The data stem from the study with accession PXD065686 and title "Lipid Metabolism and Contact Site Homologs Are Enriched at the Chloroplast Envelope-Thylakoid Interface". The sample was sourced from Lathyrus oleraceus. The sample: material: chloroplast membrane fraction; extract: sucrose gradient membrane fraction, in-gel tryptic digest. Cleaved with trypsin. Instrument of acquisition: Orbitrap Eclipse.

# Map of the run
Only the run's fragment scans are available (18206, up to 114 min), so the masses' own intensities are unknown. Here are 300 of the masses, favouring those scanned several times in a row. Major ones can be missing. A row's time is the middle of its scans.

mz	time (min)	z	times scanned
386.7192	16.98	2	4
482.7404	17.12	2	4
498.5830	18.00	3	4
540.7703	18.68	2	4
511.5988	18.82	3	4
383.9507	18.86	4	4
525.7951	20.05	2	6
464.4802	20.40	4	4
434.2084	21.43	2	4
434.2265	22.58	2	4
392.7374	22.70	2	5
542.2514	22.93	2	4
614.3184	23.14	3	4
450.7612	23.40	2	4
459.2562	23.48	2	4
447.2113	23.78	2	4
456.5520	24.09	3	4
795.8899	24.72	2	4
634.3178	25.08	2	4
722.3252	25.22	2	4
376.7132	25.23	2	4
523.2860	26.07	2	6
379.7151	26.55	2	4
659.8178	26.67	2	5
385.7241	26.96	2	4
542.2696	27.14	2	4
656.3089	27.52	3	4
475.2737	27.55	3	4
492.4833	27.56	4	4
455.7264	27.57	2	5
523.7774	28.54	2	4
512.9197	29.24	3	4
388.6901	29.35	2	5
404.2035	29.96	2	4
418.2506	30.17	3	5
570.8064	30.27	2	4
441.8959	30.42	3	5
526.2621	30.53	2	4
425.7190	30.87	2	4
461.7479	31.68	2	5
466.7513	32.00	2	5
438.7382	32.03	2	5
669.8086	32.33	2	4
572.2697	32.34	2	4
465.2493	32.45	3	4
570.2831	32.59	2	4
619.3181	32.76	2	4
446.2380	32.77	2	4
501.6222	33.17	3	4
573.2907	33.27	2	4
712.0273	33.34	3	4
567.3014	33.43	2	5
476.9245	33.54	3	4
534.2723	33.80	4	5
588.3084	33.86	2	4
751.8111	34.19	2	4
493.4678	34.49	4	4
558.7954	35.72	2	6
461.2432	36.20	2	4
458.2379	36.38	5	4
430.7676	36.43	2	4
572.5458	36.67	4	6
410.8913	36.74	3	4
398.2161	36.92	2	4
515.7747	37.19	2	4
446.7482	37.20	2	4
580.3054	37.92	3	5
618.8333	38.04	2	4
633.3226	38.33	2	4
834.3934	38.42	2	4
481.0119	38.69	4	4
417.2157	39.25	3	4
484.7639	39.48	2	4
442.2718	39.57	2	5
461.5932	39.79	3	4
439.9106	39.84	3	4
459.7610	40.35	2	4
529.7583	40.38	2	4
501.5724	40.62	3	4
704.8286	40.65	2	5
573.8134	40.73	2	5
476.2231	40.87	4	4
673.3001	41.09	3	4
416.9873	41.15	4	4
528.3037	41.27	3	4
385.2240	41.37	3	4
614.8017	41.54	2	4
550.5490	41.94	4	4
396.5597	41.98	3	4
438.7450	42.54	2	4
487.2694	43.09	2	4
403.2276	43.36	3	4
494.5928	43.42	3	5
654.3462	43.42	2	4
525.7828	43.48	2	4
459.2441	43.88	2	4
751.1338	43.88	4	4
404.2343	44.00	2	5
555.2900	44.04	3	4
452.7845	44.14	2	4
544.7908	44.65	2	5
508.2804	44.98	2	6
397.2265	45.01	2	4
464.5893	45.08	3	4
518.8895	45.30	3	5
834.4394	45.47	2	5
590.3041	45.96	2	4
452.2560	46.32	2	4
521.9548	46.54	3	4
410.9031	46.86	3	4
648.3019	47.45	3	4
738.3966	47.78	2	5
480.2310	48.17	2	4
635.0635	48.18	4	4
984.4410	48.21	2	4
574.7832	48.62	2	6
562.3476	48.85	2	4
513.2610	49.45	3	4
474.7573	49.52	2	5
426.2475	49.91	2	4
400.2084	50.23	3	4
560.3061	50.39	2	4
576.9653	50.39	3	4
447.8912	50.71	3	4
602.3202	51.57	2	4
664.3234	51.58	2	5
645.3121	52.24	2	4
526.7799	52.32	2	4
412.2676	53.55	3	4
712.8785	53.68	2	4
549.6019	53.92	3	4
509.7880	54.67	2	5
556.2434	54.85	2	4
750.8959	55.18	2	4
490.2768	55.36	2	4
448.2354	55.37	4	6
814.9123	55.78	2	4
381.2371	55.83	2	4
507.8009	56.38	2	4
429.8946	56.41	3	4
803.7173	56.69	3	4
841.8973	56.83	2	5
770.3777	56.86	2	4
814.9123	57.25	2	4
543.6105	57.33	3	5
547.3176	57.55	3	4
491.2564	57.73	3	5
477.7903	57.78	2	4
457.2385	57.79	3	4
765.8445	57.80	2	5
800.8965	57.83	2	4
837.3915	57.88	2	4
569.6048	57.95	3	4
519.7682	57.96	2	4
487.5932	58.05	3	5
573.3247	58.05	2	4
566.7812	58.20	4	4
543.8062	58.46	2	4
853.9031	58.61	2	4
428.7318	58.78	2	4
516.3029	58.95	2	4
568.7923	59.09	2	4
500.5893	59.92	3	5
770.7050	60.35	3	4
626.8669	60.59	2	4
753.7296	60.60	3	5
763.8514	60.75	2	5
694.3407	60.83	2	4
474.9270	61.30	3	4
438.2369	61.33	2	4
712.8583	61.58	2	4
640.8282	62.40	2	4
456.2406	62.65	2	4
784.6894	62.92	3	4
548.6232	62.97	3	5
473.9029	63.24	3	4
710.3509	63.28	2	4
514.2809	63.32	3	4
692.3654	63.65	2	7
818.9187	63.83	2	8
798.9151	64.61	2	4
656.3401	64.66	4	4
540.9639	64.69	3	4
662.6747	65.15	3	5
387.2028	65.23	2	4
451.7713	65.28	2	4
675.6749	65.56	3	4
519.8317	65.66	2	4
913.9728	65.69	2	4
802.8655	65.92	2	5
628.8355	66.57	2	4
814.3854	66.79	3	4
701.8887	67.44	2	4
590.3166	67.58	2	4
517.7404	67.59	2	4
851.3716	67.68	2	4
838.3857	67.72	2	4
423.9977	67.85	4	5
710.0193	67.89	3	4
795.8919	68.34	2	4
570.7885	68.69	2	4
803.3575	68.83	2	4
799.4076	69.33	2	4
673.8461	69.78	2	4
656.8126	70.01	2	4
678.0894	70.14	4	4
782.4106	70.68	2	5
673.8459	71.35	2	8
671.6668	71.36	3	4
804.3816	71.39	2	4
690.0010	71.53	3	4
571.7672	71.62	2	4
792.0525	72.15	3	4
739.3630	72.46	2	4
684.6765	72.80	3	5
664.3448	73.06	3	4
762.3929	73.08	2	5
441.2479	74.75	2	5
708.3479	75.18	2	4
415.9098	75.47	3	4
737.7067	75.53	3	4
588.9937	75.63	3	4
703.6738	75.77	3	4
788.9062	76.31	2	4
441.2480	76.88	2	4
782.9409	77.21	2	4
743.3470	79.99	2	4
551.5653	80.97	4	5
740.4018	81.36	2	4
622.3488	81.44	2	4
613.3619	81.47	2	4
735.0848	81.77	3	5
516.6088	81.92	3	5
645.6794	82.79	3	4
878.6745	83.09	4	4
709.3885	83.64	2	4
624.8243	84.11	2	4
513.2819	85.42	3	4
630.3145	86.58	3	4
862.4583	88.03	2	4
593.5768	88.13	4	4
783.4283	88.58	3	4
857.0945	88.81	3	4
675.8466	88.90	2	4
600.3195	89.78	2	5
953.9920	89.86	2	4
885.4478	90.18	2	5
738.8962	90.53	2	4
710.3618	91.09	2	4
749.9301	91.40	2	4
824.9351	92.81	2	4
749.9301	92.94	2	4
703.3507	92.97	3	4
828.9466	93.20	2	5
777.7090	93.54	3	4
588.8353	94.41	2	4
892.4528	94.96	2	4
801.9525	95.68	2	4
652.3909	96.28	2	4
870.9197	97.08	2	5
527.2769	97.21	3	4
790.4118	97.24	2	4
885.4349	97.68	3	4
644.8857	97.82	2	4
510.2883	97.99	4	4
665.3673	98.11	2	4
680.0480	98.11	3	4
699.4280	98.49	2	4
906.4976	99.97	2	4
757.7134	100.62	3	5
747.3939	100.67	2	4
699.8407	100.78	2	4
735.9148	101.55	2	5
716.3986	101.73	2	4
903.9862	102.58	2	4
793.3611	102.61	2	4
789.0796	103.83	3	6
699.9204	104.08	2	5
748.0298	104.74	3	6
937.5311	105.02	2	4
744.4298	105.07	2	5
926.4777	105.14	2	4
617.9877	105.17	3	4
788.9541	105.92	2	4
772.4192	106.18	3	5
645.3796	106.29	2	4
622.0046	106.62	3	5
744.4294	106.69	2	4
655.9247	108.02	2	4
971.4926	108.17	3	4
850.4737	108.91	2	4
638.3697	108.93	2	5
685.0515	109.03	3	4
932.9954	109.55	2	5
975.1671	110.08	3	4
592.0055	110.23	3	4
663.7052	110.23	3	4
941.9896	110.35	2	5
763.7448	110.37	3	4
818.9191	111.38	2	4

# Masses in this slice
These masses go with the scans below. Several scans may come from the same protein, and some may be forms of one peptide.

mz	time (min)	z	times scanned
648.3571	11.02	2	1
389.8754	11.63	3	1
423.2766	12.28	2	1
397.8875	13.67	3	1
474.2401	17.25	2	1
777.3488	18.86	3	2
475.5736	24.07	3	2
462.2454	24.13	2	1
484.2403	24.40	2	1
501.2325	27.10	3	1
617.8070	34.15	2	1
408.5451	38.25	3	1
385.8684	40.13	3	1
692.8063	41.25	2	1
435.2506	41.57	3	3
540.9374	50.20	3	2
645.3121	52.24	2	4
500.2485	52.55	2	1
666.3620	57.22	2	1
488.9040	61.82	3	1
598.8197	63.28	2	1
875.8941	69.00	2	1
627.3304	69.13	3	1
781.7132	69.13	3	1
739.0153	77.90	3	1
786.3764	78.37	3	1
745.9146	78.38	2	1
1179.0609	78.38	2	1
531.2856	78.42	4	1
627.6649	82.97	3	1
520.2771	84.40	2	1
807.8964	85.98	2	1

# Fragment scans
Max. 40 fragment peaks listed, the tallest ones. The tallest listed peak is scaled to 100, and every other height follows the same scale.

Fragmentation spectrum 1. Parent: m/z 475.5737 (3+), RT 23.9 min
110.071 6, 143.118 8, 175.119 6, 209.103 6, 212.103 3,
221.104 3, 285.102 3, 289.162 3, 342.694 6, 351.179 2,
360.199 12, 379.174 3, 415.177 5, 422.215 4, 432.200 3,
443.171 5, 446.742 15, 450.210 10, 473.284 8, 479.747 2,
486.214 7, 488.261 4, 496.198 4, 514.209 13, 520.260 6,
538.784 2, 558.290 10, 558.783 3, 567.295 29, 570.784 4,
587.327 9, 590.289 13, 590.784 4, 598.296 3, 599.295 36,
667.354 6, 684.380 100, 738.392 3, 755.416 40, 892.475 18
Annotation: 175.119 (y1+), 289.162 (y2+), 360.199 (y3+), 473.284 (y4+), 587.327 (y5+), 684.380 (y6+), 342.694 (y6++), 755.416 (y7+), 892.475 (y8+), 446.742 (y8++), 520.260 (y9++), 570.784 (y10++), 599.295 (y11++), 667.354 (y6-NH3+), 738.392 (y7-NH3+), 488.261 (y9-CH4SO++), 538.784 (y10-CH4SO++), 567.295 (y11-CH4SO++), 590.289 (y11-H2O++), 590.784 (y11-NH3++), 209.103 (internal-HA), 212.103 (internal-PN), 285.102 (internal-M[+15.9949]H), 443.171 (internal-GTM[+15.9949]H), 110.071 (immonium H)
Best match: GGIGTM[+15.9949]HAPNLANR - 99%

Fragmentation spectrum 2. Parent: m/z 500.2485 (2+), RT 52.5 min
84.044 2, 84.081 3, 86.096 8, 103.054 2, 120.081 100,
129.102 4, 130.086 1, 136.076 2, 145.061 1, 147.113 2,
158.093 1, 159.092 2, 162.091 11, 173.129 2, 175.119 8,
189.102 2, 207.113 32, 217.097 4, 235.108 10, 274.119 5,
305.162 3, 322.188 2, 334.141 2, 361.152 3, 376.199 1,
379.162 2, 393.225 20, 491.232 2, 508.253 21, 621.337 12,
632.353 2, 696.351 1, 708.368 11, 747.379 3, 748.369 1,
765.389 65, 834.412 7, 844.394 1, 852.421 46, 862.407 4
Annotation: 175.119 (y1+), 322.188 (y2+), 393.225 (y3+), 508.253 (y4+), 621.337 (y5+), 708.368 (y6+), 765.389 (y7+), 852.421 (y8+), 235.108 (b2+), 379.162 (b4+), 158.093 (y1-NH3+), 305.162 (y2-NH3+), 376.199 (y3-NH3+), 747.379 (y7-H2O+), 748.369 (y7-NH3+), 834.412 (y8-H2O+), 217.097 (b2-H2O+), 274.119 (b3-H2O+), 361.152 (b4-H2O+), 207.113 (a2+), 145.061 (internal-SG), 334.141 (internal-DAF), 86.096 (immonium L/I), 120.081 (immonium F)
Best match: FSGSIDAFR - 50%; else FSGSLDAFR - 50%

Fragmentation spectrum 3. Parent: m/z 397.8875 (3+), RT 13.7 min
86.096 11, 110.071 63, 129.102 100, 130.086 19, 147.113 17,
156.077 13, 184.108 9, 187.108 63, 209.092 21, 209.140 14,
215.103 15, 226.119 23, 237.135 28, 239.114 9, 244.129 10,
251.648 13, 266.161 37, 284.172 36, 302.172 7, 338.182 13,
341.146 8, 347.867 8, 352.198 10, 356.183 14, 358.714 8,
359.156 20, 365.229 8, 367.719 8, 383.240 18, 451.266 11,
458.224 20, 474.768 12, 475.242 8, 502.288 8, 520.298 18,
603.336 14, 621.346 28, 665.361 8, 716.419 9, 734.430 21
Annotation: 147.113 (y1+), 284.172 (y2+), 383.240 (y3+), 520.298 (y4+), 621.346 (y5+), 734.430 (y6+), 367.719 (y6++), 474.768 (y8++), 244.129 (b2+), 359.156 (b3+), 458.224 (b4+), 129.102 (y1-H2O+), 130.086 (y1-NH3+), 266.161 (y2-H2O+), 365.229 (y3-H2O+), 502.288 (y4-H2O+), 603.336 (y5-H2O+), 302.172 (y5-H2O++), 716.419 (y6-H2O+), 358.714 (y6-H2O++), 226.119 (b2-H2O+), 341.146 (b3-H2O+), 187.108 (internal-DV-CO), 209.140 (internal-HV-CO), 215.103 (internal-DV), 237.135 (internal-HV), 239.114 (internal-TH), 338.182 (internal-THV), 352.198 (internal-LTH), 451.266 (internal-VLTH), 475.242 (internal-THVH), 86.096 (immonium L/I), 110.071 (immonium H)
Best match: DKDVLTHVHK - 99%

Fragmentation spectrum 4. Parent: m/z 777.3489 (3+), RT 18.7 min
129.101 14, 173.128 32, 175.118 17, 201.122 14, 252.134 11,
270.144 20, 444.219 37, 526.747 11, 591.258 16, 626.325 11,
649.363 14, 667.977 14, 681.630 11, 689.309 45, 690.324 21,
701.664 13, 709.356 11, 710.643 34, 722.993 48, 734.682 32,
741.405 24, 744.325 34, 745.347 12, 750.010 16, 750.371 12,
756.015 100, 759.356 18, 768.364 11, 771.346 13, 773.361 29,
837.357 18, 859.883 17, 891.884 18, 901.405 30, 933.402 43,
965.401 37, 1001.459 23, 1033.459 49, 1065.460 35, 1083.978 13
Annotation: none
Best match: unknown

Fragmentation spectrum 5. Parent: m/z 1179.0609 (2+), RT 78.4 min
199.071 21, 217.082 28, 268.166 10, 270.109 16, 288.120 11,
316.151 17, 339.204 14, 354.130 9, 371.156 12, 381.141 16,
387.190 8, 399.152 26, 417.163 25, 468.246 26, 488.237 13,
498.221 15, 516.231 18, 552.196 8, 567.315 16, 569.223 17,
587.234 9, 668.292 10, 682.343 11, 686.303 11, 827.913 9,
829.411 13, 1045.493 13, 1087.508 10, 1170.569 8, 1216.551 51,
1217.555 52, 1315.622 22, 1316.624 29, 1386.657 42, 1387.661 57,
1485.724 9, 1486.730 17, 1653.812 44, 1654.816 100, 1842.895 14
Annotation: 468.246 (y4+), 567.315 (y5+), 682.343 (y6+), 829.411 (y7+), 1045.493 (y9+), 1216.551 (y11+), 1315.622 (y12+), 1386.657 (y13+), 1485.724 (y14+), 1653.812 (y16+), 288.120 (b3+), 417.163 (b4+), 516.231 (b5+), 270.109 (b3-H2O+), 399.152 (b4-H2O+), 498.221 (b5-H2O+), 686.303 (b7-H2O+), 488.237 (a5+), 199.071 (internal-SE-H2O), 217.082 (internal-SE), 268.166 (internal-PAV), 316.151 (internal-SEV), 339.204 (internal-PAVA), 387.190 (internal-ASEV), 1217.555 (y11+ M+1), 1316.624 (y12+ M+1), 1387.661 (y13+ M+1)
Best match: EASEVSTPAVAVGNSEFDVSAYK - 98%

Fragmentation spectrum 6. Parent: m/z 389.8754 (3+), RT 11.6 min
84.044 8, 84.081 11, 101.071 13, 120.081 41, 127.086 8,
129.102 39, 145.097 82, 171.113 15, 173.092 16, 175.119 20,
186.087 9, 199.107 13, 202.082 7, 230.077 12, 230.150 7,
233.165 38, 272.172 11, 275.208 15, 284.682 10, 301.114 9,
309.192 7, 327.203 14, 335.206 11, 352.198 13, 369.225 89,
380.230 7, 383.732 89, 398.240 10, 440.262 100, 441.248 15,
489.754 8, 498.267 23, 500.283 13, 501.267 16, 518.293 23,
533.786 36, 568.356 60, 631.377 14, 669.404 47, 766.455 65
Annotation: 175.119 (y1+), 272.172 (y2+), 369.225 (y3+), 440.262 (y4+), 568.356 (y5+), 284.682 (y5++), 669.404 (y6+), 335.206 (y6++), 766.455 (y7+), 383.732 (y7++), 441.248 (y8++), 498.267 (y9++), 533.786 (y10++), 173.092 (b2+), 352.198 (y3-NH3+), 489.754 (y9-NH3++), 145.097 (a2+), 171.113 (internal-PT-CO), 186.087 (internal-AN), 199.107 (internal-PT), 202.082 (internal-ND-CO), 230.077 (internal-ND), 230.150 (internal-TK), 301.114 (internal-AND), 309.192 (internal-PTK-H2O), 327.203 (internal-PTK), 398.240 (internal-PTKA), 84.081 (immonium K-NH3)
Best match: TANDPTKAPPR - 99%

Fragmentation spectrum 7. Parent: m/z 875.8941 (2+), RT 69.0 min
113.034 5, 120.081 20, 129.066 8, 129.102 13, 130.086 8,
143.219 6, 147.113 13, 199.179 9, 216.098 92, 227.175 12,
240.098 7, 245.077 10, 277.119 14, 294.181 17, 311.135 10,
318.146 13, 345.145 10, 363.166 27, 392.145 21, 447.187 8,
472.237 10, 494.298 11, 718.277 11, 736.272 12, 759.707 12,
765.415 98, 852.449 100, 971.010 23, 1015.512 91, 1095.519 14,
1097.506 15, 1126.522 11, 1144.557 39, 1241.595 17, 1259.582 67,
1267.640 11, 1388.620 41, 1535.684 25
Annotation: 147.113 (y1+), 294.181 (y2+), 494.298 (y4+), 765.415 (y7+), 852.449 (y8+), 1015.512 (y9+), 1144.557 (y10+), 1259.582 (y11+), 1388.620 (y12+), 1535.684 (y13+), 216.098 (b2+), 363.166 (b3+), 736.272 (b6+), 129.102 (y1-H2O+), 130.086 (y1-NH3+), 718.277 (b6-H2O+), 245.077 (internal-ED), 277.119 (internal-FE), 392.145 (internal-FED), 472.237 (internal-PSSTV), 120.081 (immonium F)
Best match: TNFEDEYSPSSTVFK - 99%

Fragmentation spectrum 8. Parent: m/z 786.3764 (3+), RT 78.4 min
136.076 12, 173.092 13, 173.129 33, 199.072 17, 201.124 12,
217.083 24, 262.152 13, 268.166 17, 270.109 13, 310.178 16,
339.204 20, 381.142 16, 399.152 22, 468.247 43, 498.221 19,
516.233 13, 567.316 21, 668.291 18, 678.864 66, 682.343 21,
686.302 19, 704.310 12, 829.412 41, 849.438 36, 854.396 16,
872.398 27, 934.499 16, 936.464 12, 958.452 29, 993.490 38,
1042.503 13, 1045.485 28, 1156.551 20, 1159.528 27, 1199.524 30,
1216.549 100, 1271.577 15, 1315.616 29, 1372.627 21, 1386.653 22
Same neutral mass as scan 5, in a different charge state and at about the same time. Shared peaks include scan 5's y4+, y5+, y6+, y7+, y9+, y11+, y12+ and y13+.
Annotation: 310.178 (y2+), 468.247 (y4+), 567.316 (y5+), 682.343 (y6+), 829.412 (y7+), 958.452 (y8+), 1045.485 (y9+), 1159.528 (y10+), 1216.549 (y11+), 1315.616 (y12+), 1386.653 (y13+), 516.233 (b5+), 704.310 (b7+), 872.398 (b9+), 1042.503 (b11+), 1199.524 (y11-NH3+), 270.109 (b3-H2O+), 399.152 (b4-H2O+), 498.221 (b5-H2O+), 686.302 (b7-H2O+), 854.396 (b9-H2O+), 173.092 (a2+), 199.072 (internal-SE-H2O), 217.083 (internal-SE), 268.166 (internal-PAV), 339.204 (internal-PAVA), 136.076 (immonium Y)
Best match: EASEVSTPAVAVGNSEFDVSAYK - 98%

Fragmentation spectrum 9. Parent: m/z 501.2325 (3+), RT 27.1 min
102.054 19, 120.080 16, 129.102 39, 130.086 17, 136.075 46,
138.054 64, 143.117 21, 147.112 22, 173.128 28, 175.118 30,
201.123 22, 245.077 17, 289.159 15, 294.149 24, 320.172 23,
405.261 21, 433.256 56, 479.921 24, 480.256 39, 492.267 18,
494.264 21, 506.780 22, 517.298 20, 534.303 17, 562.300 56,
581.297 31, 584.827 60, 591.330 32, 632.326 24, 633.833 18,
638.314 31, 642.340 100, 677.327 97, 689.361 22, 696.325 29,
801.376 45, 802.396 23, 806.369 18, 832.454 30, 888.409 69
Annotation: 147.112 (y1+), 294.149 (y2+), 494.264 (y4+), 581.297 (y5+), 696.325 (y6+), 320.172 (b2+), 433.256 (b3+), 562.300 (b4+), 677.327 (b5+), 806.369 (b6+), 129.102 (y1-H2O+), 130.086 (y1-NH3+), 517.298 (y5-CH4SO+), 632.326 (y6-CH4SO+), 405.261 (a3+), 534.303 (a4+), 102.054 (immonium E), 136.075 (immonium Y)
Best match: RYLEDEDSSLM[+15.9949]K - 99%

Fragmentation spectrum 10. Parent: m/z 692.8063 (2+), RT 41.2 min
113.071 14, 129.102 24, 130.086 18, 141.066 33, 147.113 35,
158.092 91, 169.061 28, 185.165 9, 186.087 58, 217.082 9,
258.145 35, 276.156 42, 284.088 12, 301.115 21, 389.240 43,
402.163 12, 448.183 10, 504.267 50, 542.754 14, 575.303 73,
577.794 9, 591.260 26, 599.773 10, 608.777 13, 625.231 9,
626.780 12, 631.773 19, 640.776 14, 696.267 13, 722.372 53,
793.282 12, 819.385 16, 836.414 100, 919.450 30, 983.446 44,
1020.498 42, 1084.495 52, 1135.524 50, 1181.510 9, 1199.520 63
Annotation: 147.113 (y1+), 276.156 (y2+), 389.240 (y3+), 504.267 (y4+), 575.303 (y5+), 722.372 (y6+), 836.414 (y7+), 983.446 (y8+), 1084.495 (y9+), 542.754 (y9++), 1199.520 (y10+), 186.087 (b2+), 301.115 (b3+), 402.163 (b4+), 129.102 (y1-H2O+), 130.086 (y1-NH3+), 258.145 (y2-H2O+), 819.385 (y7-NH3+), 919.450 (y8-CH4SO+), 1020.498 (y9-CH4SO+), 1135.524 (y10-CH4SO+), 1181.510 (y10-H2O+), 591.260 (y10-H2O++), 626.780 (y11-H2O++), 169.061 (b2-NH3+), 284.088 (b3-NH3+), 793.282 (b7-NH3+), 158.092 (a2+), 217.082 (internal-DT), 448.183 (internal-NFAD)
Best match: NADTM[+15.9949]NFADIEK - 99%

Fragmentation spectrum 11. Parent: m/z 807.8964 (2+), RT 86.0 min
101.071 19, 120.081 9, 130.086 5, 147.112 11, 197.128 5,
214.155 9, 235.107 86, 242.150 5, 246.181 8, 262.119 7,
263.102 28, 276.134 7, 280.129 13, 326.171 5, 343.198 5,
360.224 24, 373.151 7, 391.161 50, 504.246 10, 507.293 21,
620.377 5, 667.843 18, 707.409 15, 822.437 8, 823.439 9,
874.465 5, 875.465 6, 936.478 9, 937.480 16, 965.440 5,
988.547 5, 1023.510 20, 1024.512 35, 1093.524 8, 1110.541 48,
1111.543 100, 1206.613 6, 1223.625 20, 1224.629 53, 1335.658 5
Annotation: none
Best match: no reliable match
A peptide near this m/z would explain some peaks: DFQLSSNDSLFNVK, 2+, precursor 807.40. Ions: 147.112 (y1+), 246.181 (y2+), 263.102 (b2+), 360.224 (y3+), 391.161 (b3+), 504.246 (b4+), 507.293 (y4+), 620.377 (y5+), 707.409 (y6+), 822.437 (y7+), 936.478 (y8+), 1023.510 (y9+), 1110.541 (y10+), 1223.625 (y11+)

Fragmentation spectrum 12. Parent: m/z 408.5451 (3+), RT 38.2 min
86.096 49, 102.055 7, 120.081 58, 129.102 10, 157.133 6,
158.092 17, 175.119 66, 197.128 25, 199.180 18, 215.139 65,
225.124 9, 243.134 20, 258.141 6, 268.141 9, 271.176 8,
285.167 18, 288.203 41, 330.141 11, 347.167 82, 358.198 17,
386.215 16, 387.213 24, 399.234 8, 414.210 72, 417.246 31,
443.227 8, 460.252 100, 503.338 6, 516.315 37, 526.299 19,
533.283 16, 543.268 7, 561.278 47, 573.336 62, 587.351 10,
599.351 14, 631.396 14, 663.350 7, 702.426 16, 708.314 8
Annotation: 175.119 (y1+), 288.203 (y2+), 417.246 (y3+), 516.315 (y4+), 663.350 (y5+), 285.167 (b2+), 414.210 (b3+), 561.278 (b4+), 708.314 (b5+), 158.092 (y1-NH3+), 271.176 (y2-NH3+), 399.234 (y3-H2O+), 599.351 (y5-CH4SO+), 268.141 (b2-NH3+), 543.268 (b4-H2O+), 386.215 (a3+), 533.283 (a4+), 387.213 (parent-CH4SO+++), 215.139 (internal-EL-CO), 225.124 (internal-EL-H2O), 243.134 (internal-EL), 86.096 (immonium L/I), 102.055 (immonium E), 120.081 (immonium F)
Best match: RQEFM[+15.9949]VELR - 99%

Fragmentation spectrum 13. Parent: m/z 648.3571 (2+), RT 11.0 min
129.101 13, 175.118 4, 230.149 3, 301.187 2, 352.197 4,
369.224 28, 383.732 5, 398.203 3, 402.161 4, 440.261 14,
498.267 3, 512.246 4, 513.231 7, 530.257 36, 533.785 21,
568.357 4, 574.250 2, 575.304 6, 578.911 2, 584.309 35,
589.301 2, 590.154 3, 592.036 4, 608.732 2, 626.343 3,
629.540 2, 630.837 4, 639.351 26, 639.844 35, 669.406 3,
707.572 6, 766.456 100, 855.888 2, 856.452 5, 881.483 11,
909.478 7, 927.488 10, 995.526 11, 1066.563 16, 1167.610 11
Relative to scan 6, this peptide measures about 128.10 Da heavier. The peaks in common include that scan's y3+, y4+, y5+, y6+, y7+, y7++, y9++ and y10++. Moved by the same mass: that scan's b2+ to 301.187 (b3+ here).
Annotation: 175.118 (y1+), 369.224 (y3+), 440.261 (y4+), 568.357 (y5+), 669.406 (y6+), 766.456 (y7+), 383.732 (y7++), 881.483 (y8+), 995.526 (y9+), 498.267 (y9++), 1066.563 (y10+), 533.785 (y10++), 1167.610 (y11+), 584.309 (y11++), 230.149 (b2+), 301.187 (b3+), 530.257 (b5+), 856.452 (b8+), 927.488 (b9+), 352.197 (y3-NH3+), 575.304 (y11-H2O++), 398.203 (b4-NH3+), 512.246 (b5-H2O+), 513.231 (b5-NH3+), 909.478 (b9-H2O+), 639.351 (parent-H2O++), 639.844 (parent-NH3++), 402.161 (internal-TAND)
Best match: KTANDPTKAPPR - 99%

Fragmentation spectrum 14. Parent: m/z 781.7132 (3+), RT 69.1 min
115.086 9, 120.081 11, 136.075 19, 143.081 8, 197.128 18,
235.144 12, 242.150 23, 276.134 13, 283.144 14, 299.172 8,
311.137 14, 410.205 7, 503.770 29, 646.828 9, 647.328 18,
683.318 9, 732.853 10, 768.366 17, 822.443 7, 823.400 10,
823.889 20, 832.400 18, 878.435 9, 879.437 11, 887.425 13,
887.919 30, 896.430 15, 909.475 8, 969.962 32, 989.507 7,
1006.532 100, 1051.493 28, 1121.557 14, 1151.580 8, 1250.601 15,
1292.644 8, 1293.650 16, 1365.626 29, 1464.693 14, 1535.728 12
Annotation: 822.443 (y6+), 909.475 (y7+), 1006.532 (y8+), 503.770 (y8++), 1121.557 (y9+), 1250.601 (y10+), 1365.626 (y11+), 683.318 (y11++), 1464.693 (y12+), 732.853 (y12++), 1535.728 (y13+), 768.366 (y13++), 832.400 (y14++), 896.430 (y15++), 969.962 (y16++), 1051.493 (y17++), 143.081 (b2+), 242.150 (b3+), 879.437 (b8+), 989.507 (y8-NH3+), 823.400 (y14-H2O++), 823.889 (y14-NH3++), 887.425 (y15-H2O++), 887.919 (y15-NH3++), 115.086 (a2+), 276.134 (internal-FQ), 283.144 (internal-YF-CO), 299.172 (internal-QAV), 311.137 (internal-YF), 410.205 (internal-VYF), 120.081 (immonium F), 136.075 (immonium Y)
Best match: AAVYFQQAVDEDPSNELYRK - 99%

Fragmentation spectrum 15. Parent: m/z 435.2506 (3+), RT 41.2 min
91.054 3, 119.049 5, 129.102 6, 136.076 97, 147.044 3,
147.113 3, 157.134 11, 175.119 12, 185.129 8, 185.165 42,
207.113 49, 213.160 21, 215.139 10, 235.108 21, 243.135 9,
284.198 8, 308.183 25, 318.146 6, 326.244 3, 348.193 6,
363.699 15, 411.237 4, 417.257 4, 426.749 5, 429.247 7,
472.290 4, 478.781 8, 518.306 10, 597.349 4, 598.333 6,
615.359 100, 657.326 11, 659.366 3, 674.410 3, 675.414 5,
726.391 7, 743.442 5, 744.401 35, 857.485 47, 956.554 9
Annotation: 175.119 (y1+), 417.257 (y3+), 518.306 (y4+), 615.359 (y5+), 308.183 (y5++), 744.401 (y6+), 857.485 (y7+), 429.247 (y7++), 956.554 (y8+), 478.781 (y8++), 235.108 (b2+), 348.193 (b3+), 597.349 (y5-H2O+), 598.333 (y5-NH3+), 726.391 (y6-H2O+), 363.699 (y6-H2O++), 207.113 (a2+), 157.134 (internal-AL-CO), 185.129 (internal-AL), 185.165 (internal-LV-CO), 213.160 (internal-LV), 215.139 (internal-LE-CO), 243.135 (internal-LE), 284.198 (internal-ALV), 326.244 (internal-LVL), 136.076 (immonium Y)
Best match: YALVLEPTNKR - 99%

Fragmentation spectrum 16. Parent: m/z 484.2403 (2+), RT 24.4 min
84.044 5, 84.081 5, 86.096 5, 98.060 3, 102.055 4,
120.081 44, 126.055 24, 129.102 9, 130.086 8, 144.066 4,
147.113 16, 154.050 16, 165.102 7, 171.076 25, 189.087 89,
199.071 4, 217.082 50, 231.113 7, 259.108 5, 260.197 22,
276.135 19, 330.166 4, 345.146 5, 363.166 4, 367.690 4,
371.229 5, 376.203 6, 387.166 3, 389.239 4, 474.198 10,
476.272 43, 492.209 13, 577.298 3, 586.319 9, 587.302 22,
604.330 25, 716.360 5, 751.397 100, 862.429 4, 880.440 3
Annotation: 147.113 (y1+), 260.197 (y2+), 389.239 (y3+), 476.272 (y4+), 604.330 (y5+), 751.397 (y6+), 376.203 (y6++), 880.440 (y7+), 217.082 (b2+), 492.209 (b4+), 129.102 (y1-H2O+), 130.086 (y1-NH3+), 371.229 (y3-H2O+), 586.319 (y5-H2O+), 587.302 (y5-NH3+), 367.690 (y6-NH3++), 862.429 (y7-H2O+), 199.071 (b2-H2O+), 474.198 (b4-H2O+), 189.087 (a2+), 276.135 (internal-FQ), 330.166 (internal-SEI), 363.166 (internal-FQS), 84.044 (immonium E-H2O), 84.081 (immonium K-NH3), 86.096 (immonium L/I), 102.055 (immonium E), 120.081 (immonium F)
Best match: SEFQSEIK - 99%

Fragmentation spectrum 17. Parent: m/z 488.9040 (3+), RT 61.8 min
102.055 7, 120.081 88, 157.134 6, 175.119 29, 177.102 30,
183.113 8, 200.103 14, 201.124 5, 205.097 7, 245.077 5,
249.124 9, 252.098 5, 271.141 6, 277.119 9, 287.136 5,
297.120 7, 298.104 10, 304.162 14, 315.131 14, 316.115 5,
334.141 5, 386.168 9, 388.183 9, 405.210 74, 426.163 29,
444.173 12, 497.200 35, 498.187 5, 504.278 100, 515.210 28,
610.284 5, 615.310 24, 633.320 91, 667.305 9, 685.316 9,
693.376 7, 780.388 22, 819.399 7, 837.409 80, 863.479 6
Annotation: 175.119 (y1+), 304.162 (y2+), 405.210 (y3+), 504.278 (y4+), 633.320 (y5+), 780.388 (y6+), 837.409 (y7+), 245.077 (b2+), 316.115 (b3+), 444.173 (b4+), 515.210 (b5+), 685.316 (b7+), 287.136 (y2-NH3+), 388.183 (y3-NH3+), 615.310 (y5-H2O+), 819.399 (y7-H2O+), 298.104 (b3-H2O+), 426.163 (b4-H2O+), 497.200 (b5-H2O+), 498.187 (b5-NH3+), 610.284 (b6-H2O+), 667.305 (b7-H2O+), 102.055 (a1+), 177.102 (internal-GF-CO), 183.113 (internal-VT-H2O), 200.103 (internal-AQ), 201.124 (internal-VT), 205.097 (internal-GF), 249.124 (internal-FE-CO), 271.141 (internal-AQA), 277.119 (internal-FE), 315.131 (internal-DAQ), 334.141 (internal-GFE), 386.168 (internal-DAQA), 120.081 (immonium F)
Best match: EDAQALGFEVTER - 99%

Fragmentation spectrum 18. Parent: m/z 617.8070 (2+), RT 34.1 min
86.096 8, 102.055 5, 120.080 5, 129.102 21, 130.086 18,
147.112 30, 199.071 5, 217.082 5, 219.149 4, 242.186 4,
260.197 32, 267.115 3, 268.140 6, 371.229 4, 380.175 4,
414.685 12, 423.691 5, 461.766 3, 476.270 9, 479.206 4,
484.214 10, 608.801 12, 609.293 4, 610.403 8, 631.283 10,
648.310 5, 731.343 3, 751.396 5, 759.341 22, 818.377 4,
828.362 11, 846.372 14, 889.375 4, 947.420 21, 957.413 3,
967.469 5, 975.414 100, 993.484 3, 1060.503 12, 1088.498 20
Compared with scan 16, the neutral mass is about 267.13 Da heavier. The peaks in common include that scan's y1+, y2+, y4+ and y6+. Shifted by that mass: scan 16's b2+ to 484.214 (b4+ here), b4+ to 759.341 (b6+ here).
Annotation: 147.112 (y1+), 260.197 (y2+), 476.270 (y4+), 751.396 (y6+), 967.469 (y8+), 268.140 (b2+), 484.214 (b4+), 631.283 (b5+), 759.341 (b6+), 380.175 (b6++), 846.372 (b7+), 423.691 (b7++), 975.414 (b8+), 1088.498 (b9+), 129.102 (y1-H2O+), 130.086 (y1-NH3+), 242.186 (y2-H2O+), 371.229 (y3-H2O+), 828.362 (b7-H2O+), 414.685 (b7-H2O++), 957.413 (b8-H2O+), 479.206 (b8-H2O++), 731.343 (a6+), 818.377 (a7+), 947.420 (a8+), 1060.503 (a9+), 608.801 (parent-H2O++), 609.293 (parent-NH3++), 199.071 (internal-SE-H2O), 217.082 (internal-SE), 86.096 (immonium L/I), 102.055 (immonium E), 120.080 (immonium F)
Best match: [-17.0265]-QRSEFQSEIK - 99%

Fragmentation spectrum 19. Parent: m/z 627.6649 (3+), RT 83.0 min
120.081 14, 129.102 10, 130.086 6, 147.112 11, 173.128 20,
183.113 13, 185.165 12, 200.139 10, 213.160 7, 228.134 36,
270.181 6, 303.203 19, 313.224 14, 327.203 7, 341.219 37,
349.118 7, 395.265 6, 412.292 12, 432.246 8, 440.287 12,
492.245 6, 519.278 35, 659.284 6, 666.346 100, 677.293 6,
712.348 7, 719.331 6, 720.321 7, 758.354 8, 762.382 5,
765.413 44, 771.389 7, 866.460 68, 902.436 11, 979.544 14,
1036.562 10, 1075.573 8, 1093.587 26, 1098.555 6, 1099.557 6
Annotation: 147.112 (y1+), 303.203 (y3+), 432.246 (y4+), 519.278 (y5+), 666.346 (y6+), 765.413 (y7+), 866.460 (y8+), 979.544 (y9+), 1036.562 (y10+), 1093.587 (y11+), 228.134 (b3+), 341.219 (b4+), 440.287 (b5+), 902.436 (b11+), 129.102 (y1-H2O+), 130.086 (y1-NH3+), 1075.573 (y11-H2O+), 712.348 (y15-H2O++), 1098.555 (b13-H2O+), 200.139 (a3+), 313.224 (a4+), 412.292 (a5+), 185.165 (internal-VL-CO), 213.160 (internal-VL), 270.181 (internal-GVL), 349.118 (internal-GSGM[+15.9949]), 120.081 (immonium F), 1099.557 (b13-H2O+ M+1)
Best match: AGVLVGSGM[+15.9949]GGLTVFSEGVK - 99%

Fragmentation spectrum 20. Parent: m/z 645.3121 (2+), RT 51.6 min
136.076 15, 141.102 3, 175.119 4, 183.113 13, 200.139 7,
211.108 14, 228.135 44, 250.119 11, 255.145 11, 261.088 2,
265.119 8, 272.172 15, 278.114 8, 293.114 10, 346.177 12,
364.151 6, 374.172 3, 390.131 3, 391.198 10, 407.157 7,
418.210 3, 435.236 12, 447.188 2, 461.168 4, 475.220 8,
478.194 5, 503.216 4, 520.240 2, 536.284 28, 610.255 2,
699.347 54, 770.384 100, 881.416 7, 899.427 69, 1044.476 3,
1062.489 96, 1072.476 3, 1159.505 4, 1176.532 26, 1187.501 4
Annotation: 175.119 (y1+), 272.172 (y2+), 435.236 (y3+), 536.284 (y4+), 699.347 (y5+), 770.384 (y6+), 899.427 (y7+), 1062.489 (y8+), 1176.532 (y9+), 228.135 (b2+), 391.198 (b3+), 520.240 (b4+), 255.145 (y2-NH3+), 418.210 (y3-NH3+), 881.416 (y7-H2O+), 1044.476 (y8-H2O+), 1159.505 (y9-NH3+), 211.108 (b2-NH3+), 374.172 (b3-NH3+), 503.216 (b4-NH3+), 200.139 (a2+), 250.119 (internal-NY-CO), 265.119 (internal-YT), 278.114 (internal-NY), 293.114 (internal-YE), 364.151 (internal-YEA), 407.157 (internal-NYE), 478.194 (internal-NYEA), 136.076 (immonium Y)
Best match: INYEAYTYPR - 85%; else LNYEAYTYPR - 15%

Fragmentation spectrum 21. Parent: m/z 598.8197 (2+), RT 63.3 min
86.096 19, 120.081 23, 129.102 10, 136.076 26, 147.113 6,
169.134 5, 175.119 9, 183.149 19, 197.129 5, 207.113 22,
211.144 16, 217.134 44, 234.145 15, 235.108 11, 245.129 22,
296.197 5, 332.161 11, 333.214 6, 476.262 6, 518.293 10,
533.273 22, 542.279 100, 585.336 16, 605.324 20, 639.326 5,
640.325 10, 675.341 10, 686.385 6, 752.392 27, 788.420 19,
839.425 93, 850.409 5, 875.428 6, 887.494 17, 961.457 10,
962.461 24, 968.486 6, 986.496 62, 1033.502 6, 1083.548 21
Annotation: 147.113 (y1+), 234.145 (y2+), 333.214 (y3+), 518.293 (y5+), 605.324 (y6+), 752.392 (y7+), 839.425 (y8+), 986.496 (y9+), 1083.548 (y10+), 542.279 (y10++), 211.144 (b2+), 129.102 (y1-H2O+), 968.486 (y9-H2O+), 533.273 (y10-H2O++), 1033.502 (b10-NH3+), 183.149 (a2+), 207.113 (internal-FS-CO), 217.134 (internal-PF-CO), 235.108 (internal-FS), 245.129 (internal-PF), 332.161 (internal-PFS), 86.096 (immonium L/I), 120.081 (immonium F)
Best match: IPFSFSGQVSK - 99%

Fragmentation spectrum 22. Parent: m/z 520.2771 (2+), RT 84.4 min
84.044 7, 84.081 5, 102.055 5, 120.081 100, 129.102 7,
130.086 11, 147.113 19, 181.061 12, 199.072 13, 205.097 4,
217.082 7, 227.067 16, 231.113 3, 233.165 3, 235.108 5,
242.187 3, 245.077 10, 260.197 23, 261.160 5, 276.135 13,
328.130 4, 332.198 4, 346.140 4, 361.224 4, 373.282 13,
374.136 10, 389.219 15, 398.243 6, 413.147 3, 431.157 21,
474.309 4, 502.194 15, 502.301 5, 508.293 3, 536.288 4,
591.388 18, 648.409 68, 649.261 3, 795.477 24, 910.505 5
Annotation: 147.113 (y1+), 260.197 (y2+), 373.282 (y3+), 591.388 (y5+), 648.409 (y6+), 795.477 (y7+), 398.243 (y7++), 910.505 (y8+), 245.077 (b2+), 129.102 (y1-H2O+), 130.086 (y1-NH3+), 242.187 (y2-H2O+), 227.067 (b2-H2O+), 374.136 (b3-H2O+), 431.157 (b4-H2O+), 502.194 (b5-H2O+), 649.261 (b6-H2O+), 102.055 (a1+), 217.082 (a2+), 205.097 (internal-FG), 233.165 (internal-FL-CO), 261.160 (internal-FL), 276.135 (internal-FGA), 332.198 (internal-AFL), 389.219 (internal-GAFL), 84.044 (immonium E-H2O), 84.081 (immonium K-NH3), 120.081 (immonium F)
Best match: EDFGAFLLK - 99%

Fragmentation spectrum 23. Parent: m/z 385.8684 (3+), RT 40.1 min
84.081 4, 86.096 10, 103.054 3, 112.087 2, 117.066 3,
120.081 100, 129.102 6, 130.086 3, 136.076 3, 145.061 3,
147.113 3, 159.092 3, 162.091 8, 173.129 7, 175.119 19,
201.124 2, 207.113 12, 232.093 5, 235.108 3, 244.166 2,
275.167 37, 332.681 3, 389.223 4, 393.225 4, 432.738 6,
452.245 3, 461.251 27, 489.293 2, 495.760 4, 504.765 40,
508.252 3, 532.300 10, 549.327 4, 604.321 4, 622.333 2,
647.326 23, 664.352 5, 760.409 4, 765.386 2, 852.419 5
Annotation: 175.119 (y1+), 549.327 (y4+), 275.167 (y4++), 664.352 (y5+), 332.681 (y5++), 389.223 (y6++), 432.738 (y7++), 461.251 (y8++), 504.765 (y9++), 235.108 (b2+), 532.300 (y4-NH3+), 647.326 (y5-NH3+), 760.409 (y6-NH3+), 452.245 (y8-H2O++), 495.760 (y9-H2O++), 207.113 (a2+), 117.066 (internal-SG-CO), 145.061 (internal-SG), 173.129 (internal-SI-CO), 201.124 (internal-SI), 232.093 (internal-SGS), 86.096 (immonium L/I), 112.087 (immonium R-NH3), 120.081 (immonium F)
Best match: FSGSIDAFRR - 99%

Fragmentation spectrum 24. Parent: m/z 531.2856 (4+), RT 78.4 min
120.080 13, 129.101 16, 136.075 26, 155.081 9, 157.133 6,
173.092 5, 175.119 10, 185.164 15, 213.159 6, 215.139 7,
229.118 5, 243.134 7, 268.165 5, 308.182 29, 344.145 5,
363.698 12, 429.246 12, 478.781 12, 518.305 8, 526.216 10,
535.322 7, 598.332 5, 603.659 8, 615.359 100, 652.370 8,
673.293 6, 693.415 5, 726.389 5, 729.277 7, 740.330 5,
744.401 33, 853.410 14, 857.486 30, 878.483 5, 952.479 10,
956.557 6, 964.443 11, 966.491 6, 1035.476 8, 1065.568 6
Against scan 15, this peptide measures about 818.38 Da heavier. The peaks in common include scan 15's y4+, y5+, y5++, y6+, y7+, y7++, y8+ and y8++.
Annotation: 175.119 (y1+), 518.305 (y4+), 615.359 (y5+), 308.182 (y5++), 744.401 (y6+), 857.486 (y7+), 429.246 (y7++), 956.557 (y8+), 478.781 (y8++), 535.322 (y9++), 652.370 (y11++), 603.659 (y15+++), 598.332 (y5-NH3+), 726.389 (y6-H2O+), 363.698 (y6-H2O++), 526.216 (b5-H2O+), 964.443 (b8-H2O+), 1035.476 (b9-H2O+), 173.092 (a2+), 185.164 (internal-LV-CO), 213.159 (internal-LV), 215.139 (internal-LE-CO), 229.118 (internal-ID), 243.134 (internal-LE), 344.145 (internal-IDD), 120.080 (immonium F), 136.075 (immonium Y)
Best match: EAIDDFKYALVLEPTNKR - 99%

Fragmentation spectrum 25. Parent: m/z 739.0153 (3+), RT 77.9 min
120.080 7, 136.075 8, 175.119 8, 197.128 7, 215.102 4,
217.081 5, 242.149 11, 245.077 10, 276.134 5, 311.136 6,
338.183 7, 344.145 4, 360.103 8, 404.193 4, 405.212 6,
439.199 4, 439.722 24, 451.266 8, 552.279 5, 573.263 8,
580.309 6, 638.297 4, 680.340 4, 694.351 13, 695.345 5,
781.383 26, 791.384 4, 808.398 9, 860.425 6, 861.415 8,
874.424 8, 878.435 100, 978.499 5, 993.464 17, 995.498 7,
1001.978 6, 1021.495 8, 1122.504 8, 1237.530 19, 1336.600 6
Compared with scan 14, this peptide measures about 128.09 Da lighter. Shared peaks include that scan's b3+. Moved by the same mass, divided by the ion's charge: scan 14's y6+ to 694.351 (y5+ here), y7+ to 781.383 (y6+ here), y8+ to 878.435 (y7+ here), y8++ to 439.722 (y7++ here), y9+ to 993.464 (y8+ here).
Annotation: 175.119 (y1+), 338.183 (y2+), 451.266 (y3+), 580.309 (y4+), 694.351 (y5+), 781.383 (y6+), 878.435 (y7+), 439.722 (y7++), 993.464 (y8+), 1122.504 (y9+), 1237.530 (y10+), 1336.600 (y11+), 242.149 (b3+), 405.212 (b4+), 552.279 (b5+), 680.340 (b6+), 808.398 (b7+), 978.499 (b9+), 860.425 (y7-H2O+), 215.102 (internal-VD), 217.081 (internal-DE-CO), 245.077 (internal-DE), 276.134 (internal-FQ), 311.136 (internal-YF), 344.145 (internal-VDE), 360.103 (internal-DED), 404.193 (internal-FQQ), 439.199 (internal-YFQ), 120.080 (immonium F), 136.075 (immonium Y)
Best match: AAVYFQQAVDEDPSNELYR - 99%

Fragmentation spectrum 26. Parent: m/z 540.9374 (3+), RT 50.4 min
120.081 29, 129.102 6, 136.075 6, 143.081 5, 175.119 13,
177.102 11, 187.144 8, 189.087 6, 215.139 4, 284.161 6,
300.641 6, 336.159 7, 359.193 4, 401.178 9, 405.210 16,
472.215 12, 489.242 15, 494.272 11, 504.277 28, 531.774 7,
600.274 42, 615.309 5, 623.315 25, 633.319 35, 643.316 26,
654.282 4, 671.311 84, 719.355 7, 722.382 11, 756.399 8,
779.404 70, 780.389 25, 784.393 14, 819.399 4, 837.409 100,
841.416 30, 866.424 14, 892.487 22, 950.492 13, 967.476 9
Against scan 17, the neutral mass is about 156.10 Da heavier. Shared peaks include that scan's y1+, y3+, y4+, y5+, y6+ and y7+. Moved by the same mass: that scan's b2+ to 401.178 (b3+ here), b3+ to 472.215 (b4+ here), b4+ to 600.274 (b5+ here), b5+ to 671.311 (b6+ here), b7+ to 841.416 (b8+ here).
Annotation: 175.119 (y1+), 405.210 (y3+), 504.277 (y4+), 633.319 (y5+), 780.389 (y6+), 837.409 (y7+), 950.492 (y8+), 401.178 (b3+), 472.215 (b4+), 600.274 (b5+), 300.641 (b5++), 671.311 (b6+), 336.159 (b6++), 784.393 (b7+), 841.416 (b8+), 615.309 (y5-H2O+), 819.399 (y7-H2O+), 654.282 (b6-NH3+), 643.316 (a6+), 756.399 (a7+), 120.081 (immonium F)
Best match: REDAQALGFEVTER - 99%

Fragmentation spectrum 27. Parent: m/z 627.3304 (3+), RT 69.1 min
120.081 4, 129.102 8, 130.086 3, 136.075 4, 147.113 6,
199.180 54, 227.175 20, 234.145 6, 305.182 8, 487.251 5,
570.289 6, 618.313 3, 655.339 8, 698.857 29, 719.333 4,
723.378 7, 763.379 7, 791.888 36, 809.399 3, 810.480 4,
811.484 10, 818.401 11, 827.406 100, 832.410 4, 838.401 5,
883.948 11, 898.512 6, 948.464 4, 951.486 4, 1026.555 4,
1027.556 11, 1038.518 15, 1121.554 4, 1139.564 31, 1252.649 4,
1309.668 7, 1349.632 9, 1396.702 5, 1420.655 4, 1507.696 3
Annotation: 147.113 (y1+), 234.145 (y2+), 305.182 (y3+), 723.378 (y6+), 838.401 (y7+), 951.486 (y8+), 1038.518 (y9+), 1139.564 (y10+), 570.289 (y10++), 1252.649 (y11+), 1309.668 (y12+), 655.339 (y12++), 1396.702 (y13+), 698.857 (y13++), 763.379 (y14++), 791.888 (y15++), 827.406 (y16++), 883.948 (y17++), 227.175 (b2+), 129.102 (y1-H2O+), 130.086 (y1-NH3+), 1121.554 (y10-H2O+), 618.313 (y11-NH3++), 818.401 (y16-H2O++), 199.180 (a2+), 120.081 (immonium F)
Best match: LLAGESGITSIDRFDASK - 99%

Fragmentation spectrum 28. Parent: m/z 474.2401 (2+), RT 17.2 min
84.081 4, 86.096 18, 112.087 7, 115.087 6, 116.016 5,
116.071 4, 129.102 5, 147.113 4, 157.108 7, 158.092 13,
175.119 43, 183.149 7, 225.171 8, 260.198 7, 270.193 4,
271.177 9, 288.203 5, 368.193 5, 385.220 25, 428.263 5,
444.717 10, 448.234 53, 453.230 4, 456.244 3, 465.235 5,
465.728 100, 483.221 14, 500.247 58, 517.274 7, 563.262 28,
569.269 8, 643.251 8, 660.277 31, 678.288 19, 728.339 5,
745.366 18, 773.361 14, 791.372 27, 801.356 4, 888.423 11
Annotation: 175.119 (y1+), 288.203 (y2+), 448.234 (y3+), 563.262 (y4+), 678.288 (y5+), 791.372 (y6+), 270.193 (b2+), 385.220 (b3+), 500.247 (b4+), 660.277 (b5+), 773.361 (b6+), 157.108 (y1-H2O+), 158.092 (y1-NH3+), 271.177 (y2-NH3+), 368.193 (b3-NH3+), 483.221 (b4-NH3+), 643.251 (b5-NH3+), 745.366 (a6+), 465.235 (parent-H2O++), 465.728 (parent-NH3++), 86.096 (immonium L/I), 112.087 (immonium R-NH3)
Best match: RLDDC[+57.0215]LR - 99%

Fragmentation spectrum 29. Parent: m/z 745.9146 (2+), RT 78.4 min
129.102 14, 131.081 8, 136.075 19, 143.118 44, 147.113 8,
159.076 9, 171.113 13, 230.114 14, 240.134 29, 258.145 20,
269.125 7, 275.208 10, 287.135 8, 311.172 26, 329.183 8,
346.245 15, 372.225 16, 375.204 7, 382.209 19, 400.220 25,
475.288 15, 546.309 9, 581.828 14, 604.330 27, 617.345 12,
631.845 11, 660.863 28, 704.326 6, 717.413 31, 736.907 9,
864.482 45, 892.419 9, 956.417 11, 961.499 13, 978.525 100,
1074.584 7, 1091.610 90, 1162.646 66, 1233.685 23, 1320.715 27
Annotation: 147.113 (y1+), 275.208 (y2+), 346.245 (y3+), 475.288 (y4+), 604.330 (y5+), 717.413 (y6+), 864.482 (y7+), 978.525 (y8+), 1091.610 (y9+), 546.309 (y9++), 1162.646 (y10+), 581.828 (y10++), 1233.685 (y11+), 617.345 (y11++), 1320.715 (y12+), 660.863 (y12++), 171.113 (b2+), 258.145 (b3+), 329.183 (b4+), 400.220 (b5+), 129.102 (y1-H2O+), 961.499 (y8-NH3+), 1074.584 (y9-NH3+), 240.134 (b3-H2O+), 311.172 (b4-H2O+), 382.209 (b5-H2O+), 143.118 (a2+), 372.225 (a5+), 736.907 (parent-H2O++), 131.081 (internal-SA-CO), 159.076 (internal-SA), 230.114 (internal-SAA), 375.204 (internal-LNF)
Best match: GLSAALNFIEEAKK - 99%

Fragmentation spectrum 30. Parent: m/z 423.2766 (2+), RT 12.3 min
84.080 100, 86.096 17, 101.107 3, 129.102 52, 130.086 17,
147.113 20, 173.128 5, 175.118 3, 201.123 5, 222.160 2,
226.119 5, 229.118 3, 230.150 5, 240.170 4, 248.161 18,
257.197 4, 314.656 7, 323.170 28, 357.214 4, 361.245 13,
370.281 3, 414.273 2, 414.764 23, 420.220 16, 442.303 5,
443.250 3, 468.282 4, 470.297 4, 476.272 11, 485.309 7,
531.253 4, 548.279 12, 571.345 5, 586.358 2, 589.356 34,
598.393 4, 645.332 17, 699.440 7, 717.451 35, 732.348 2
Annotation: 147.113 (y1+), 248.161 (y2+), 361.245 (y3+), 476.272 (y4+), 589.356 (y5+), 717.451 (y6+), 257.197 (b2+), 370.281 (b3+), 485.309 (b4+), 598.393 (b5+), 699.440 (b6+), 129.102 (y1-H2O+), 130.086 (y1-NH3+), 230.150 (y2-H2O+), 571.345 (y5-H2O+), 240.170 (b2-NH3+), 468.282 (b4-NH3+), 101.107 (a1+), 414.273 (parent-H2O++), 414.764 (parent-NH3++), 201.123 (internal-ID-CO), 229.118 (internal-ID), 357.214 (internal-KID), 443.250 (internal-IDIT), 470.297 (internal-KIDI), 84.080 (immonium K-NH3), 86.096 (immonium L/I)
Best match: KKIDITK - 99%

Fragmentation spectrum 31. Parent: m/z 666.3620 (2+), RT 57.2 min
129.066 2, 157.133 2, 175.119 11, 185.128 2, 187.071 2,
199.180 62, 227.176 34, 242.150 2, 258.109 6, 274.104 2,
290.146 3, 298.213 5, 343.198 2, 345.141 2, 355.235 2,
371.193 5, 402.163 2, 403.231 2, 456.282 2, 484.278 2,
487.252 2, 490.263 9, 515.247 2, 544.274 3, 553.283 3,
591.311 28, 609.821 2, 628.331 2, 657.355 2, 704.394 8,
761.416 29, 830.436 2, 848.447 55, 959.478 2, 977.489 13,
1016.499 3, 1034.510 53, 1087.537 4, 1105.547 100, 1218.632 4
Relative to scan 27, the neutral mass is about 548.26 Da lighter. The peaks in common include scan 27's b2+. Shifted by that mass: scan 27's y6+ to 175.119 (y1+ here), y7+ to 290.146 (y2+ here), y8+ to 403.231 (y3+ here), y9+ to 490.263 (y4+ here), y10+ to 591.311 (y5+ here).
Annotation: 175.119 (y1+), 290.146 (y2+), 403.231 (y3+), 490.263 (y4+), 591.311 (y5+), 704.394 (y6+), 761.416 (y7+), 848.447 (y8+), 977.489 (y9+), 1034.510 (y10+), 1105.547 (y11+), 553.283 (y11++), 1218.632 (y12+), 609.821 (y12++), 227.176 (b2+), 298.213 (b3+), 355.235 (b4+), 484.278 (b5+), 628.331 (b7+), 830.436 (y8-H2O+), 959.478 (y9-H2O+), 1016.499 (y10-H2O+), 1087.537 (y11-H2O+), 544.274 (y11-H2O++), 199.180 (a2+), 456.282 (a5+), 657.355 (parent-H2O++), 129.066 (internal-AG), 157.133 (internal-LA-CO), 185.128 (internal-LA), 187.071 (internal-GE), 242.150 (internal-LAG), 258.109 (internal-AGE), 274.104 (internal-GES), 345.141 (internal-AGES), 371.193 (internal-LAGE)
Best match: LLAGESGITSIDR - 99%

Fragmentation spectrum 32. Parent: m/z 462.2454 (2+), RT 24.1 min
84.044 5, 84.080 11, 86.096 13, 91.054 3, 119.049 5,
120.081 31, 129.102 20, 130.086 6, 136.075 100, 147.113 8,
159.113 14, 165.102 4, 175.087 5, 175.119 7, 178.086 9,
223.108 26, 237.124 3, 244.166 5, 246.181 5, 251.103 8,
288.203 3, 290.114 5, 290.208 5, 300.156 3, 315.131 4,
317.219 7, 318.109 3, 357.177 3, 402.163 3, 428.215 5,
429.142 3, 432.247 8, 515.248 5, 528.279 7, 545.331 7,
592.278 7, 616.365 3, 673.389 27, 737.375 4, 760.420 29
Annotation: 147.113 (y1+), 246.181 (y2+), 317.219 (y3+), 432.247 (y4+), 545.331 (y5+), 616.365 (y6+), 673.389 (y7+), 760.420 (y8+), 251.103 (b2+), 129.102 (y1-H2O+), 130.086 (y1-NH3+), 290.114 (b3-H2O+), 223.108 (a2+), 300.156 (internal-AID), 357.177 (internal-GAID), 84.080 (immonium K-NH3), 86.096 (immonium L/I), 136.075 (immonium Y)
Best match: YSGAIDAVK - 99%

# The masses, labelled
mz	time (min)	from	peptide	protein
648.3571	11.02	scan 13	KTANDPTKAPPR	Tic21 (Q09S70)
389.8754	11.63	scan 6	TANDPTKAPPR	Tic21 (Q09S70)
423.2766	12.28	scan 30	KKIDITK	Thylakoid lumenal 29 kDa protein (A0A9D4YA34)
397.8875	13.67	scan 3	DKDVLTHVHK	PsbP C-terminal domain-containing protein (A0A9D5AK63)
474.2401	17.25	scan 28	RLDDC[+57.0215]LR	3-oxoacyl-[acyl-carrier-protein] synthase I, chloroplastic (A0A9D4VL38)
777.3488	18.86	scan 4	unlabelled	-
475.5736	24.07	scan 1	GGIGTM[+15.9949]HAPNLANR	TIC55
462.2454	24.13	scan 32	YSGAIDAVK	Mitochondrial carnitine/acylcarnitine carrier-like protein (A0A9D5B751)
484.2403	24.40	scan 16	SEFQSEIK	Thylakoid lumenal 29 kDa protein (A0A9D4YA34)
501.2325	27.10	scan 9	RYLEDEDSSLM[+15.9949]K	Uncharacterized protein (A0A9D5AWI5)
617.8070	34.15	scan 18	[-17.0265]-QRSEFQSEIK	Thylakoid lumenal 29 kDa protein (A0A9D4YA34)
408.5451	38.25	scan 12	RQEFM[+15.9949]VELR	Protein TRIGALACTOSYLDIACYLGLYCEROL 4, chloroplastic (A0A9D5BMH1)
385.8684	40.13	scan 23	FSGSIDAFRR	Mitochondrial carnitine/acylcarnitine carrier-like protein (A0A9D5B751)
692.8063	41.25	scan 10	NADTM[+15.9949]NFADIEK	dihydrolipoyllysine-residue succinyltransferase (A0A9D4Y522)
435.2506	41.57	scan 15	YALVLEPTNKR	TOC64
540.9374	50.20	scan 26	REDAQALGFEVTER	TIC55
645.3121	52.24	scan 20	INYEAYTYPR	Thylakoid lumenal 29 kDa protein (A0A9D4YA34)
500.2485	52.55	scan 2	FSGSIDAFR (I or L uncertain)	Mitochondrial carnitine/acylcarnitine carrier-like protein (A0A9D5B751)
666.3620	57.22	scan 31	LLAGESGITSIDR	3-oxoacyl-[acyl-carrier-protein] synthase I, chloroplastic (A0A9D4VL38)
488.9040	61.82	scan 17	EDAQALGFEVTER	TIC55
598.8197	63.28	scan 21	IPFSFSGQVSK	AIG1-type G domain-containing protein (A0A9D4WIU8)
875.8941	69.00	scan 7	TNFEDEYSPSSTVFK	Uncharacterized protein (A0A9D4XUD1)
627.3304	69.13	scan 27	LLAGESGITSIDRFDASK	3-oxoacyl-[acyl-carrier-protein] synthase I, chloroplastic (A0A9D4VL38)
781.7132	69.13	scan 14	AAVYFQQAVDEDPSNELYRK	Mitochondrial import receptor subunit tom20 (A0A9D5GWG0)
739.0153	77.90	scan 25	AAVYFQQAVDEDPSNELYR	Mitochondrial import receptor subunit tom20 (A0A9D5GWG0)
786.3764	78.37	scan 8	EASEVSTPAVAVGNSEFDVSAYK	Urease accessory protein UreH-like transmembrane domain-containing protein (A0A9D5A014)
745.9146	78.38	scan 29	GLSAALNFIEEAKK	Thylakoid lumenal 29 kDa protein (A0A9D4YA34)
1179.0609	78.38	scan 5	EASEVSTPAVAVGNSEFDVSAYK	Urease accessory protein UreH-like transmembrane domain-containing protein (A0A9D5A014)
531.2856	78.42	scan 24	EAIDDFKYALVLEPTNKR	TOC64
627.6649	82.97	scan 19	AGVLVGSGM[+15.9949]GGLTVFSEGVK	3-oxoacyl-[acyl-carrier-protein] synthase I, chloroplastic (A0A9D4VL38)
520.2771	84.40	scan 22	EDFGAFLLK	TOC64
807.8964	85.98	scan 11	unlabelled	-

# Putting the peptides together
- Scans 1, 17 and 26: 3 peptides of Protein TIC 55, chloroplastic (TIC55, O49931). These scans cover residues 271-284 and 460-473 of its 553 residues.
- Scans 2, 23 and 32: 3 peptides of Mitochondrial carnitine/acylcarnitine carrier-like protein (KIW84_023946, A0A9D5B751). These scans cover residues 46-54 and 248-257 of its 297 residues.
- Scans 6 and 13: 2 peptides of Tic21 (Q09S70). These scans cover residues 171-182 of its 283 residues.
- Scans 14 and 25: 2 peptides of Mitochondrial import receptor subunit tom20 (KIW84_012257, A0A9D5GWG0). These scans cover residues 106-125 of its 205 residues.
- Scans 15, 22 and 24: 3 peptides of Translocon at the outer membrane of chloroplasts 64 (TOC64, Q9MUK5). These scans cover residues 35-43 and 563-580 of its 593 residues.
- Scans 16, 18, 20, 29 and 30: 5 peptides of Thylakoid lumenal 29 kDa protein (KIW84_022219, A0A9D4YA34). These scans cover residues 94-103, 157-170 and 334-350 of its 353 residues.
- Scans 19, 27, 28 and 31: 4 peptides of 3-oxoacyl-[acyl-carrier-protein] synthase I, chloroplastic (KIW84_072307, A0A9D4VL38). These scans cover residues 101-118, 143-149 and 177-196 of its 489 residues.